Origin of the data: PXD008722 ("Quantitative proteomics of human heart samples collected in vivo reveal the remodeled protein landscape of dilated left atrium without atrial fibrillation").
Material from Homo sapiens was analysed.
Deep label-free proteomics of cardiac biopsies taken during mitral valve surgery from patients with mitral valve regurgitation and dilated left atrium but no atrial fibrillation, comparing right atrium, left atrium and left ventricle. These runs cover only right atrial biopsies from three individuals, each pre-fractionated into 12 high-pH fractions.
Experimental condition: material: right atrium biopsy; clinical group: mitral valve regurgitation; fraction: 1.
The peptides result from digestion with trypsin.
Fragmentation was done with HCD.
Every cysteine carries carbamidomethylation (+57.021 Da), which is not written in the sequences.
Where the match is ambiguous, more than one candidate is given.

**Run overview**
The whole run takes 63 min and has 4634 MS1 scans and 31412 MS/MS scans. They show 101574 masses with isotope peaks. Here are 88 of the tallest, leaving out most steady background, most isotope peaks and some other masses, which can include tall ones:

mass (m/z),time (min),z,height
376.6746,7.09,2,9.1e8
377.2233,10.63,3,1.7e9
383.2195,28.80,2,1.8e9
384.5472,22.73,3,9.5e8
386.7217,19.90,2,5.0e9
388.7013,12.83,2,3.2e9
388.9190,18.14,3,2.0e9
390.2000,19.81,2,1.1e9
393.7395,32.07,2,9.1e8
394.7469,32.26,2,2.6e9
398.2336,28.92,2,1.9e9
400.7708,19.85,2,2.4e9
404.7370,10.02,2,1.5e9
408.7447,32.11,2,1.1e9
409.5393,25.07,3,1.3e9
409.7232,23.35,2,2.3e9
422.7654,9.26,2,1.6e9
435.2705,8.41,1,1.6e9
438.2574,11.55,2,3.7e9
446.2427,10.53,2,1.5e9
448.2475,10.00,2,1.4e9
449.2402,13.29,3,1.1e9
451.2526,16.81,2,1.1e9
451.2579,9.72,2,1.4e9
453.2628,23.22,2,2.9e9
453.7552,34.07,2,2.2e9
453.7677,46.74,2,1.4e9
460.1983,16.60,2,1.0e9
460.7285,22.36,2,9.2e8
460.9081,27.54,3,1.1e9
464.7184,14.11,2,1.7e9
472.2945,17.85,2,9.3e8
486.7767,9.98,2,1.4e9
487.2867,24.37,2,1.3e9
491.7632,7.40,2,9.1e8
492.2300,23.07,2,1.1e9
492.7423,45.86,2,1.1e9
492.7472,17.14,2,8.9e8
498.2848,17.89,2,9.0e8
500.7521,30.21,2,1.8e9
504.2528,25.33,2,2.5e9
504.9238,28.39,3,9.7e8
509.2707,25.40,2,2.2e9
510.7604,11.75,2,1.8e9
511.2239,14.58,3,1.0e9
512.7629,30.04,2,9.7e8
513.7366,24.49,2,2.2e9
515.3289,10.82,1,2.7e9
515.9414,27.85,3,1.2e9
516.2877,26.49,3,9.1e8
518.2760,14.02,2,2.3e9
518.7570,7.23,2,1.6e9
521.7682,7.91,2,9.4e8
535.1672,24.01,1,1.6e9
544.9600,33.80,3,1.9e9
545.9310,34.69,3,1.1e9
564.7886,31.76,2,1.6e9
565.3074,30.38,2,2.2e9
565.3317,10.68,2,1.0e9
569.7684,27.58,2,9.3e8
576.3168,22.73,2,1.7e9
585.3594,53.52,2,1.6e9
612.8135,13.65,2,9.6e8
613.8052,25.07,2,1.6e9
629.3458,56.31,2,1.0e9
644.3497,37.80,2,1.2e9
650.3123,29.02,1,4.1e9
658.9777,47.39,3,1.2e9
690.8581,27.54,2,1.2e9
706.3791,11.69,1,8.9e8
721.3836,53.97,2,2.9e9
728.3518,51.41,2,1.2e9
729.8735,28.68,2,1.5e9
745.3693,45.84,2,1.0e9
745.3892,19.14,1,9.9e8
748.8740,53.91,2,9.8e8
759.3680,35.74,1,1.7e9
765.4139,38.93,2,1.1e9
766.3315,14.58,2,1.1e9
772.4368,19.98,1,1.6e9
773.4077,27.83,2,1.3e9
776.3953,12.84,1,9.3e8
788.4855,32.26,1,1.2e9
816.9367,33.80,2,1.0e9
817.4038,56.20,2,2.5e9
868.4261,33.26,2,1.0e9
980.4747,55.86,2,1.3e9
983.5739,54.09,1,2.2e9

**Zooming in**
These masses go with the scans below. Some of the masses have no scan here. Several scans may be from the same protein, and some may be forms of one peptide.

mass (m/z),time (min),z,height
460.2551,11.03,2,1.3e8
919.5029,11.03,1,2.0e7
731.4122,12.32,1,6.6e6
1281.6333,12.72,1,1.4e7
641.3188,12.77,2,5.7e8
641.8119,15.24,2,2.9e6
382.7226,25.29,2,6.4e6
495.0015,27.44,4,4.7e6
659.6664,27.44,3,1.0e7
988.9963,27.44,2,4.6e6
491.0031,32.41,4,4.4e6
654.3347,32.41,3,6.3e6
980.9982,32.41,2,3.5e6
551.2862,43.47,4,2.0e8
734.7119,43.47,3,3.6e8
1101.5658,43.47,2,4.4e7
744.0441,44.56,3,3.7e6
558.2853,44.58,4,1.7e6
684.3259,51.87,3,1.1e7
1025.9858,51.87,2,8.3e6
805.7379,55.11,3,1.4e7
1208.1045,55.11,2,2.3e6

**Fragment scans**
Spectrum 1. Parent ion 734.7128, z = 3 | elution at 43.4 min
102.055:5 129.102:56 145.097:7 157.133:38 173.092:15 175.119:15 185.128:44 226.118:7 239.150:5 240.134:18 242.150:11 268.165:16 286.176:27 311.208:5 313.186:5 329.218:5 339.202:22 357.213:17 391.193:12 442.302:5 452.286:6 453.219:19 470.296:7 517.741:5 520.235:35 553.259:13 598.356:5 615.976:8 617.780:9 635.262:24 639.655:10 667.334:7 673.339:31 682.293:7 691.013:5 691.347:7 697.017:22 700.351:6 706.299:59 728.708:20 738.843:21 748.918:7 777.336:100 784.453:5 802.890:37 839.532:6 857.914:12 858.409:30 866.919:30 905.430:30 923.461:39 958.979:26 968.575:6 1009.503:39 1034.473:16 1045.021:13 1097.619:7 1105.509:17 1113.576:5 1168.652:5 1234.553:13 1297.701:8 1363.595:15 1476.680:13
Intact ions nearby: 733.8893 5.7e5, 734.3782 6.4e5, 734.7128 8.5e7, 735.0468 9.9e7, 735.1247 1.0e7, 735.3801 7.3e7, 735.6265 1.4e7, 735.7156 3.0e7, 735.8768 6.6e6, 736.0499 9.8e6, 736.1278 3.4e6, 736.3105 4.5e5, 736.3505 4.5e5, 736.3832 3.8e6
Best candidate: LATALQKLEEAEKAADESER (secure, 99%)
Peak assignments:
ion	m/z
y1	175.119
y3	391.193
y4	520.235
y5	635.262
y6	706.299
y7	777.336
y8	905.430
y8^2	453.219
y9	1034.473
y9^2	517.741
y10	1105.509
y10^2	553.259
y11	1234.553
y11^2	617.780
y12	1363.595
y13	1476.680
y13^2	738.843
y14^2	802.890
y15^2	866.919
y16^2	923.461
y17^2	958.979
y17^3	639.655
y18^2	1009.503
y18^3	673.339
y19^2	1045.021
y19^3	697.017
b2	185.128
b3	286.176
b4	357.213
b5	470.296
b6	598.356
b8	839.532
b9	968.575
b10	1097.619
b11	1168.652
b12	1297.701
b14^2	748.918
y15-H2O^2	857.914
y15-NH3^2	858.409
b3-H2O	268.165
b4-H2O	339.202
b5-H2O	452.286
a2	157.133
a4	329.218
a5	442.302
precursor-H2O^3	728.708
internal AT-CO	145.097
internal AT	173.092
internal LQ	242.150
internal ALQ	313.186
imm(E)	102.055

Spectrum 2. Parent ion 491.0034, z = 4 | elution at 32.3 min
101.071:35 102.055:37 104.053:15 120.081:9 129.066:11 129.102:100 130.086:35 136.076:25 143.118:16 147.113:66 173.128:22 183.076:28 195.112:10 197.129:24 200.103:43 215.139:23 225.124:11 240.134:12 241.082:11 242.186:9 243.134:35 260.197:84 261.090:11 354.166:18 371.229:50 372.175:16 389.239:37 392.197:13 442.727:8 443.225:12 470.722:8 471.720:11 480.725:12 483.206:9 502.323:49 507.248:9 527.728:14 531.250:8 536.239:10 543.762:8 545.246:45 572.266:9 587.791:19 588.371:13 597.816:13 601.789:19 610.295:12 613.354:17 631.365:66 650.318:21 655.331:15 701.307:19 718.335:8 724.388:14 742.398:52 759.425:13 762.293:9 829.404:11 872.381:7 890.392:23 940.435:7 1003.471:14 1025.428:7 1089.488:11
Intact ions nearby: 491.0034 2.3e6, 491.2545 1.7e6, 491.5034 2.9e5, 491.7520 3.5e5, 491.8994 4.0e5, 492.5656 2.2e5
Best candidate: AQKDEEKMEIQEIQ[Deamidated]LK (secure, 99%)
Peak assignments:
ion	m/z
y1	147.113
y2	260.197
y3	389.239
y4	502.323
y5	631.365
y6	759.425
b2	200.103
b4	443.225
b5	572.266
b6	701.307
b7	829.404
b8^2	480.725
b9	1089.488
b9^2	545.246
b10^2	601.789
y1-H2O	129.102
y1-NH3	130.086
y2-H2O	242.186
y3-H2O	371.229
y5-H2O	613.354
y6-NH3	742.398
b2-NH3	183.076
b8-H2O^2	471.720
b9-H2O^2	536.239
internal EI-CO	215.139
internal EI-H2O	225.124
internal EI	243.134
internal ME	261.090
internal EIQ[Deamidated]-H2O	354.166
internal EIQ[Deamidated]	372.175
imm(Q)	101.071
imm(E)	102.055
imm(M)	104.053

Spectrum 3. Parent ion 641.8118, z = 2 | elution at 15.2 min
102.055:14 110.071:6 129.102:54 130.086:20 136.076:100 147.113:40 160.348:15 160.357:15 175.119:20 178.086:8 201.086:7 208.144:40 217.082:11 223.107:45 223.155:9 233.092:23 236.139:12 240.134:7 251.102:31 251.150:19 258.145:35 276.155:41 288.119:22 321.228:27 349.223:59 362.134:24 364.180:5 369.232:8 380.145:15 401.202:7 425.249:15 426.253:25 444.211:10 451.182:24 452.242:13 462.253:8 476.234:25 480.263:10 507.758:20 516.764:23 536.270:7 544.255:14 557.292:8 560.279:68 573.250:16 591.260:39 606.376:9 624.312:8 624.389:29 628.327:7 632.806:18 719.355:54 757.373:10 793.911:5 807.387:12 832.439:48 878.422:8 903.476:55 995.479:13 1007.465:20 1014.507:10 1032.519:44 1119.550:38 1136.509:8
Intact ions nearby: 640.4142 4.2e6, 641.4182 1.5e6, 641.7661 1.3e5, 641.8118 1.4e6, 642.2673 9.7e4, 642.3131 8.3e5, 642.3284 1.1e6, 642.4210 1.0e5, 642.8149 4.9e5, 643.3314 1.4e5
Best candidate: YSEALKDAQ[Deamidated]EK (secure, 99%)
Peak assignments:
ion	m/z
y1	147.113
y2	276.155
y4	476.234
y5	591.260
y6	719.355
y7	832.439
y8	903.476
y8^2	452.242
y9	1032.519
y9^2	516.764
y10	1119.550
y10^2	560.279
b2	251.102
b3	380.145
b4	451.182
b7	807.387
b8	878.422
b9	1007.465
b10	1136.509
y1-H2O	129.102
y1-NH3	130.086
y2-H2O	258.145
y5-H2O	573.250
y9-H2O	1014.507
y9-H2O^2	507.758
b2-H2O	233.092
b3-H2O	362.134
a2	223.107
precursor-H2O^2	632.806
internal EA	201.086
internal SE	217.082
internal SEA	288.119
internal SEAL	401.202
internal KDAQ[Deamidated]	444.211
imm(E)	102.055
imm(Y)	136.076

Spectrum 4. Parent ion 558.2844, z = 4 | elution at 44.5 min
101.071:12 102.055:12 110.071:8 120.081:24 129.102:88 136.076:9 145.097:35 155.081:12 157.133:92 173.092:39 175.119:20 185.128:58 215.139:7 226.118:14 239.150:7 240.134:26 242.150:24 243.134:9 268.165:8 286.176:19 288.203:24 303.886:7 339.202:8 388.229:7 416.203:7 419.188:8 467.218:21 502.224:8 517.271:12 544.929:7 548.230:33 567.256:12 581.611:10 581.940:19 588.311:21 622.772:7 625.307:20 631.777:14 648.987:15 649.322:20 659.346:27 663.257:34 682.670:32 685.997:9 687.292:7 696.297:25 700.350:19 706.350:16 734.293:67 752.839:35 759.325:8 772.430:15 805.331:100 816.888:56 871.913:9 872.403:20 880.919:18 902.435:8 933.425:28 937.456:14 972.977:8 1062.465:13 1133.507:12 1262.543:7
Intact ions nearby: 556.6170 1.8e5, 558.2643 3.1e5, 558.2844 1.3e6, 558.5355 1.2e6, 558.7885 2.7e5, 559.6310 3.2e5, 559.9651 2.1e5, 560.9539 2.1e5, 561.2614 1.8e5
Relative to scan 1, the neutral mass is about 27.99 Da heavier. Recurring here: that scan's b2, b3 and y1. Shifted by that mass: that scan's y3 to 419.188, y4 to 548.230, y5 to 663.257, y6 to 734.293, y7 to 805.331.
Best candidate: LATALQKLEEAEKAADES[Formyl]ER (probable, 90%)
Peak assignments:
ion	m/z
y1	175.119
y3	419.188
y4	548.230
y5	663.257
y6	734.293
y7	805.331
y8	933.425
y8^2	467.218
y9	1062.465
y10	1133.507
y10^2	567.256
y11	1262.543
y11^2	631.777
y12^2	696.297
y13^2	752.839
y13^3	502.224
y14^2	816.888
y14^3	544.929
y15^2	880.919
y16^2	937.456
y16^3	625.307
y17^2	972.977
y17^3	648.987
y18^3	682.670
y19^3	706.350
b2	185.128
b3	286.176
y11-H2O^2	622.772
y12-H2O^2	687.292
y15-H2O^2	871.913
y15-NH3^2	872.403
b3-H2O	268.165
b4-H2O	339.202
a2	157.133
internal AT-CO	145.097
internal AT-H2O	155.081
internal AT	173.092
internal LE-CO	215.139
internal LQ	242.150
internal LE	243.134
imm(Q)	101.071
imm(E)	102.055
y17^3 13C	649.322

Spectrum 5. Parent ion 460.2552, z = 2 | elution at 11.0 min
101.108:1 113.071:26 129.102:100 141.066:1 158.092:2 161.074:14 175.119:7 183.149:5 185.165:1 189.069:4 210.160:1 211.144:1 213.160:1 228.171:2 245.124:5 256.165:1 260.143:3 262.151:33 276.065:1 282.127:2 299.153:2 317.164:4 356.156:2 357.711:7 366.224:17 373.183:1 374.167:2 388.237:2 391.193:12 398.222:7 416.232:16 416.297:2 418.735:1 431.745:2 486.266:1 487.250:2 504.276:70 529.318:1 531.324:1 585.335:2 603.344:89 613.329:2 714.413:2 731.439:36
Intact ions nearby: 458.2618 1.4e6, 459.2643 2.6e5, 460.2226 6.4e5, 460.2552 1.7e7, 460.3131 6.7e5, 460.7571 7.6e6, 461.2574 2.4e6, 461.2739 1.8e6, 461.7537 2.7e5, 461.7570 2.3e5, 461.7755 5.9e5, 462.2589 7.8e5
Best candidate: GMKVIESR (secure, 99%)
Peak assignments:
ion	m/z
y1	175.119
y2	262.151
y3	391.193
y4	504.276
y5	603.344
y6	731.439
y6^2	366.224
y7^2	431.745
b2	189.069
b3	317.164
b4	416.232
b5	529.318
y1-NH3	158.092
y2-NH3	245.124
y3-H2O	373.183
y3-NH3	374.167
y4-H2O	486.266
y4-NH3	487.250
y5-H2O	585.335
y6-NH3	714.413
y6-NH3^2	357.711
b3-H2O	299.153
b4-H2O	398.222
a2	161.074
a4	388.237
internal VI-CO	185.165
internal VI	213.160
internal KV	228.171
internal MK	260.143
imm(K)	101.108

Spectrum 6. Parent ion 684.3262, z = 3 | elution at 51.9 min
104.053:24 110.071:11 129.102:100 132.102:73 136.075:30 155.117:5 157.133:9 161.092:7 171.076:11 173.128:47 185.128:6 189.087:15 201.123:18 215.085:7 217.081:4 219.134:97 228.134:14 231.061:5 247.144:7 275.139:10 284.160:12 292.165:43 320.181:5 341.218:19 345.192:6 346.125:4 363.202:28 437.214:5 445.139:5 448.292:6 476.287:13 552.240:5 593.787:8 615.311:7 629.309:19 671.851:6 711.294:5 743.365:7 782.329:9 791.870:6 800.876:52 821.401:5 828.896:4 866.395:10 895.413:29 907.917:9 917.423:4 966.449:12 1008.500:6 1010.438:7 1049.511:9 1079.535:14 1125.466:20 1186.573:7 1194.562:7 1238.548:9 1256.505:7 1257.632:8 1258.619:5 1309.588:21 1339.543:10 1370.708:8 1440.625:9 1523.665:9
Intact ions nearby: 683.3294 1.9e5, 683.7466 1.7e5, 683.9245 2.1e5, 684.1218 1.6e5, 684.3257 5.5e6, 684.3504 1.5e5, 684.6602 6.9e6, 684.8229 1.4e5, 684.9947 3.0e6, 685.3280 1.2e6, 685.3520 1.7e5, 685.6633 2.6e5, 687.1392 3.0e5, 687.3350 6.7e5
Best candidate: YKAISEELDHALN[Deamidated]DMTSI (secure, 98%)
Peak assignments:
ion	m/z
y1	132.102
y2	219.134
y3	320.181
b2	292.165
b3	363.202
b4	476.287
b7	821.401
b9	1049.511
b10	1186.573
b10^2	593.787
b11^2	629.309
b13^2	743.365
b14^2	800.876
b15^2	866.395
y2-H2O	201.123
b2-NH3	275.139
b3-H2O	345.192
b14-H2O^2	791.870
b16-H2O^2	907.917
a4	448.292
internal AI-CO	157.133
internal TS-CO	161.092
internal TS-H2O	171.076
internal AI	185.128
internal TS	189.087
internal SE	217.081
internal N[Deamidated]D	231.061
internal SEE	346.125
internal LDHA	437.214
imm(M)	104.053
imm(H)	110.071
imm(Y)	136.075

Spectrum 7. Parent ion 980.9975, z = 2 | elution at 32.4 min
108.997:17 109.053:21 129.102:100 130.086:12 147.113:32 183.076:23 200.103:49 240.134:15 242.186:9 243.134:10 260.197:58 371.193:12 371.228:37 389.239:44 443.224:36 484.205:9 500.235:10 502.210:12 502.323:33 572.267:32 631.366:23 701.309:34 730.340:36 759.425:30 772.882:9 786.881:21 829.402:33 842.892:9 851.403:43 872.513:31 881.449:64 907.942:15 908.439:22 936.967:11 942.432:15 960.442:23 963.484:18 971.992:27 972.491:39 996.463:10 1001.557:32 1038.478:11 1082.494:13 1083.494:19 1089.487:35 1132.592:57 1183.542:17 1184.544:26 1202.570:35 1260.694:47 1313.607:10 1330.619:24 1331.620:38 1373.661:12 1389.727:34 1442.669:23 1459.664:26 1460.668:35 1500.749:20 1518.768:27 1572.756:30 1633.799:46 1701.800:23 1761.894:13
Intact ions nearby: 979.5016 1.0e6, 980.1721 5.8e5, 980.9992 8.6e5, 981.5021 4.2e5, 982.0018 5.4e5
The same neutral mass as scan 2, in a different charge state and at about the same time. Shared peaks include scan 2's b7, b9, y1, y2, y3, y4, y5 and y6.
Best candidate: AQKDEEKMEIQEIQ[Deamidated]LK (secure, 99%)
Peak assignments:
ion	m/z
y1	147.113
y2	260.197
y3	389.239
y4	502.323
y5	631.366
y6	759.425
y7	872.513
y8	1001.557
y9	1132.592
y10	1260.694
y11	1389.727
y12	1518.768
y13	1633.799
y14	1761.894
y14^2	881.449
b2	200.103
b4	443.224
b5	572.267
b6	701.309
b7	829.402
b8	960.442
b9	1089.487
b10	1202.570
b11	1330.619
b12	1459.664
b12^2	730.340
b13	1572.756
b13^2	786.881
b14	1701.800
b14^2	851.403
b15^2	907.942
y1-H2O	129.102
y1-NH3	130.086
y2-H2O	242.186
y3-H2O	371.228
y12-H2O	1500.749
y15-NH3^2	936.967
b2-NH3	183.076
b8-H2O	942.432
b11-NH3	1313.607
b14-NH3^2	842.892
precursor-H2O^2	971.992
precursor-NH3^2	972.491
internal EI	243.134
internal EIQ	371.193
internal EIQE	500.235
internal KDEE	502.210
b15^2 13C	908.439
b11 13C	1331.620
b12 13C	1460.668

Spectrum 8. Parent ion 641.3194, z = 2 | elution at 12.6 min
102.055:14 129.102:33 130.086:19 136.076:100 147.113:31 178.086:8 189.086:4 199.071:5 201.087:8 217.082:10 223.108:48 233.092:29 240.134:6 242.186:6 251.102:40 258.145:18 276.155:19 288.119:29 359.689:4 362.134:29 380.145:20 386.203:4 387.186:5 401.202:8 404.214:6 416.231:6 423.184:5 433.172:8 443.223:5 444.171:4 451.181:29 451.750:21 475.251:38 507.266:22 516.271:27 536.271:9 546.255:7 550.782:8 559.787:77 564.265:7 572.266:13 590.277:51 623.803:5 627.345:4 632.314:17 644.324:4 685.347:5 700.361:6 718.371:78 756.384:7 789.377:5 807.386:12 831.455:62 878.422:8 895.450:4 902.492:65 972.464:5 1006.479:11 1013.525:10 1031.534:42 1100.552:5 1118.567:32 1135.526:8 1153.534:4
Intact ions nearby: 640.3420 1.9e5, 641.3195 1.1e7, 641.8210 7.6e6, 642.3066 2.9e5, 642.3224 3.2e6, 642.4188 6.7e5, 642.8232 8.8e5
Relative to scan 3, the neutral mass is about 0.98 Da lighter. Recurring here: scan 3's b2, b3, b4, b7, b8, y1 and y2. Moved by the same mass: that scan's b9 to 1006.479, b10 to 1135.526, y4 to 475.251, y5 to 590.277, y6 to 718.371.
Best candidate: YSEALKDAQEK (secure, 99%)
Peak assignments:
ion	m/z
y1	147.113
y2	276.155
y3	404.214
y4	475.251
y5	590.277
y6	718.371
y6^2	359.689
y7	831.455
y7^2	416.231
y8	902.492
y8^2	451.750
y9	1031.534
y9^2	516.271
y10	1118.567
y10^2	559.787
b2	251.102
b3	380.145
b4	451.181
b5	564.265
b7	807.386
b8	878.422
b9	1006.479
b10	1135.526
y1-H2O	129.102
y1-NH3	130.086
y2-H2O	258.145
y3-H2O	386.203
y3-NH3	387.186
y5-H2O	572.266
y6-H2O	700.361
y9-H2O	1013.525
y9-H2O^2	507.266
y10-H2O	1100.552
y10-H2O^2	550.782
b2-H2O	233.092
b3-H2O	362.134
b4-H2O	433.172
b5-H2O	546.255
b7-H2O	789.377
a2	223.108
a4	423.184
a5	536.271
precursor-H2O^2	632.314
internal SE-CO	189.086
internal SE-H2O	199.071
internal EA	201.087
internal SE	217.082
internal LK	242.186
internal SEA	288.119
internal SEAL	401.202
internal KDAQ	443.223
internal DAQE	444.171
imm(E)	102.055
imm(Y)	136.076

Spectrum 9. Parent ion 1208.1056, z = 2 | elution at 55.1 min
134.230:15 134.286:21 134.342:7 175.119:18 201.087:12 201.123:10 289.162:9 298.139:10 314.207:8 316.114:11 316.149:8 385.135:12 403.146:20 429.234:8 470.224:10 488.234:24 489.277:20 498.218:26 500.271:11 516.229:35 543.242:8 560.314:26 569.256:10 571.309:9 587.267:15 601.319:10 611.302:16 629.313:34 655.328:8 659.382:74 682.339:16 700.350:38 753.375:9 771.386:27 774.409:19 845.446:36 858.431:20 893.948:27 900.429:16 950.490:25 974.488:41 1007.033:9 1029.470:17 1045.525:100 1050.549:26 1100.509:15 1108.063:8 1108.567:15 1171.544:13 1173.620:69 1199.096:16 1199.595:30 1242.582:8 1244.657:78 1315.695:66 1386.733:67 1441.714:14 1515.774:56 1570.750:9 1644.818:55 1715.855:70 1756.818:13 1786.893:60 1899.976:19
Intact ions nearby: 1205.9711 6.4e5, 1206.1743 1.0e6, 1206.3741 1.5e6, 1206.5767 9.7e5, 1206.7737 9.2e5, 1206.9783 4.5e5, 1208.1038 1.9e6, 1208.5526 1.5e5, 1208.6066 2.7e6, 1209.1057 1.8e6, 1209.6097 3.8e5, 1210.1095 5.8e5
Best candidate: AEDSLLAAEEAAAKAEADVASLNR (secure, 99%)
Peak assignments:
ion	m/z
y1	175.119
y2	289.162
y4	489.277
y5	560.314
y6	659.382
y7	774.409
y8	845.446
y9	974.488
y10	1045.525
y11	1173.620
y12	1244.657
y13	1315.695
y14	1386.733
y15	1515.774
y16	1644.818
y17	1715.855
y17^2	858.431
y18	1786.893
y18^2	893.948
y19	1899.976
y19^2	950.490
y20^2	1007.033
y21^2	1050.549
y22^2	1108.063
b2	201.087
b3	316.114
b4	403.146
b5	516.229
b6	629.313
b7	700.350
b8	771.386
b9	900.429
b10	1029.470
b11	1100.509
b12	1171.544
b13	1242.582
b15	1441.714
b16	1570.750
b18	1756.818
b4-H2O	385.135
b5-H2O	498.218
b6-H2O	611.302
b7-H2O	682.339
b8-H2O	753.375
a5	488.234
a6	601.319
precursor-H2O^2	1199.096
precursor-NH3^2	1199.595
internal SL	201.123
internal DSL-H2O	298.139
internal SLL	314.207
internal DSL	316.149
internal DSLL	429.234
y22^2 13C	1108.567

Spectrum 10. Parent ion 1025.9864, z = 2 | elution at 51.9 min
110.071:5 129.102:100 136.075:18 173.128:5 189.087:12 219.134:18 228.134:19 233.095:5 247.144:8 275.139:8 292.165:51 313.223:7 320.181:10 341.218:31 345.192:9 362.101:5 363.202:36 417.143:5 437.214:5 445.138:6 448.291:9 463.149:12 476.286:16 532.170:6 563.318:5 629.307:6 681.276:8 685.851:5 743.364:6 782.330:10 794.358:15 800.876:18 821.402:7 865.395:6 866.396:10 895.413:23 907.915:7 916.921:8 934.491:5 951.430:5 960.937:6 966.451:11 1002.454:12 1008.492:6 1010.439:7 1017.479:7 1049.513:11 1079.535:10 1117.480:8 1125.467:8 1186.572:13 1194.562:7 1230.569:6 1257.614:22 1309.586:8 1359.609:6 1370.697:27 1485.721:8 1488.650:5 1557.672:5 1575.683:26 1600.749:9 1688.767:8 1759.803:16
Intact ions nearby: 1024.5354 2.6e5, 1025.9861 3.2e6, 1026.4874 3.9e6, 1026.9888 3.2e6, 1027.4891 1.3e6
Same neutral mass as scan 6, at another charge and at about the same time. The peaks in common include scan 6's b9, b10, b11^2, b13^2, b14^2, b15^2, y2 and y3.
Best candidate: YKAISEELDHALN[Deamidated]DMTSI (secure, 99%)
Peak assignments:
ion	m/z
y2	219.134
y3	320.181
y6	681.276
y7	794.358
y8	865.395
y9	1002.454
y10	1117.480
y11	1230.569
y12	1359.609
y13	1488.650
y14	1575.683
y15	1688.767
y16	1759.803
b2	292.165
b3	363.202
b4	476.286
b5	563.318
b7	821.402
b8	934.491
b9	1049.513
b10	1186.572
b11	1257.614
b11^2	629.307
b12	1370.697
b12^2	685.851
b13	1485.721
b13^2	743.364
b14	1600.749
b14^2	800.876
b15^2	866.396
b16^2	916.921
y14-H2O	1557.672
b2-NH3	275.139
b3-H2O	345.192
b16-H2O^2	907.915
b17-H2O^2	951.430
a4	448.291
precursor-NH3^2	1017.479
internal TS	189.087
internal MT	233.095
internal KAI	313.223
internal N[Deamidated]DM	362.101
internal LDHA	437.214
internal N[Deamidated]DMT	463.149
imm(H)	110.071
imm(Y)	136.075

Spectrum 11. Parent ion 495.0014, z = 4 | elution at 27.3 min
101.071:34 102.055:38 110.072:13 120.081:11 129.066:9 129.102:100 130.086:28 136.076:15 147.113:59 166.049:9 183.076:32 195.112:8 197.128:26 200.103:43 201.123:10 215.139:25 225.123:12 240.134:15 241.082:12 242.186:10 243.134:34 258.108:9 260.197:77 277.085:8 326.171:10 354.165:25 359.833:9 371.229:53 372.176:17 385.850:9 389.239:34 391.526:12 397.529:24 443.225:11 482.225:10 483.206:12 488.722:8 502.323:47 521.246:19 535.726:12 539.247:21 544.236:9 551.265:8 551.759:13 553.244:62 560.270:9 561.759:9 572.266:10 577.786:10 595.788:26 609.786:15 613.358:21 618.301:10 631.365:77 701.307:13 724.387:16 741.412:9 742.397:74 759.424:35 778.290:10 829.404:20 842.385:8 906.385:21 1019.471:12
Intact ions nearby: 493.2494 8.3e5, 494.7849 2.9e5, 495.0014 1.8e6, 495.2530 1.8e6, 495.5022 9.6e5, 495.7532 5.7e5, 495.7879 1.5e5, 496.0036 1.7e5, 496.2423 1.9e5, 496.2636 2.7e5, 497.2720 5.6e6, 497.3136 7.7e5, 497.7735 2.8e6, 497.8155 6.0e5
Against scan 2, the neutral mass is about 15.99 Da heavier. Recurring here: that scan's b6, b7, y1, y2, y3, y4, y5 and y6. Shifted by that mass, divided by the ion's charge: that scan's b8^2 to 488.722, b9^2 to 553.244, b10^2 to 609.786.
Best candidate: AQKDEEKM[Oxidation]EIQEIQ[Deamidated]LK (secure, 99%)
Peak assignments:
ion	m/z
y1	147.113
y2	260.197
y3	389.239
y4	502.323
y5	631.365
y6	759.424
b2	200.103
b4	443.225
b5	572.266
b6	701.307
b7	829.404
b8^2	488.722
b9^2	553.244
b10^2	609.786
y1-H2O	129.102
y1-NH3	130.086
y2-H2O	242.186
y3-H2O	371.229
y5-H2O	613.358
y6-H2O	741.412
y6-NH3	742.397
b2-NH3	183.076
b9-H2O^2	544.236
internal EI-CO	215.139
internal EI-H2O	225.123
internal EI	243.134
internal QE	258.108
internal M[Oxidation]E	277.085
internal EIQ[Deamidated]-H2O	354.165
internal EIQ[Deamidated]	372.176
imm(Q)	101.071
imm(E)	102.055

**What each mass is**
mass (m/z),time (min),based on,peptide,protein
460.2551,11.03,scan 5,GMKVIESR,TPM1
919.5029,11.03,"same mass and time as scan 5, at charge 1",GMKVIESR,TPM1
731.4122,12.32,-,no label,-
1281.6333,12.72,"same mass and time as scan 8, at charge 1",YSEALKDAQEK,TPM1 (or a close relative)
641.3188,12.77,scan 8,YSEALKDAQEK,TPM1 (or a close relative)
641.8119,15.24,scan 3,YSEALKDAQ[Deamidated]EK,TPM1 (or a close relative)
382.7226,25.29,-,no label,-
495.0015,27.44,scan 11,AQKDEEKM[Oxidation]EIQEIQ[Deamidated]LK,TPM1
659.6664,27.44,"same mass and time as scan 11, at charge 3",AQKDEEKM[Oxidation]EIQEIQ[Deamidated]LK,TPM1
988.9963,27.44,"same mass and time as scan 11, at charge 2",AQKDEEKM[Oxidation]EIQEIQ[Deamidated]LK,TPM1
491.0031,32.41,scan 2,AQKDEEKMEIQEIQ[Deamidated]LK,TPM1
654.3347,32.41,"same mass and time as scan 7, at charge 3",AQKDEEKMEIQEIQ[Deamidated]LK,TPM1
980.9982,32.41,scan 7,AQKDEEKMEIQEIQ[Deamidated]LK,TPM1
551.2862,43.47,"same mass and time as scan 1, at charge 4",LATALQKLEEAEKAADESER,TPM1 (or a close relative)
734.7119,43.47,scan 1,LATALQKLEEAEKAADESER,TPM1 (or a close relative)
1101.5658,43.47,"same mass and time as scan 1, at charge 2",LATALQKLEEAEKAADESER,TPM1 (or a close relative)
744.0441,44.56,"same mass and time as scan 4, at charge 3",LATALQKLEEAEKAADES[Formyl]ER,TPM1 (or a close relative)
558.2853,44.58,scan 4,LATALQKLEEAEKAADES[Formyl]ER,TPM1 (or a close relative)
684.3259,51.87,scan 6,YKAISEELDHALN[Deamidated]DMTSI,TPM1 (or a close relative)
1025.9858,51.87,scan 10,YKAISEELDHALN[Deamidated]DMTSI,TPM1 (or a close relative)
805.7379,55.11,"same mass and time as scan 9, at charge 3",AEDSLLAAEEAAAKAEADVASLNR,a variant or close relative of TPM1
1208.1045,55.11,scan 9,AEDSLLAAEEAAAKAEADVASLNR,a variant or close relative of TPM1

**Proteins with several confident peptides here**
- Scans 1, 2, 3, 4, 5, 6, 7, 8, 9, 10 and 11: 6 peptides of Tropomyosin alpha-1 chain (TPM1, P09493) or of its close relatives.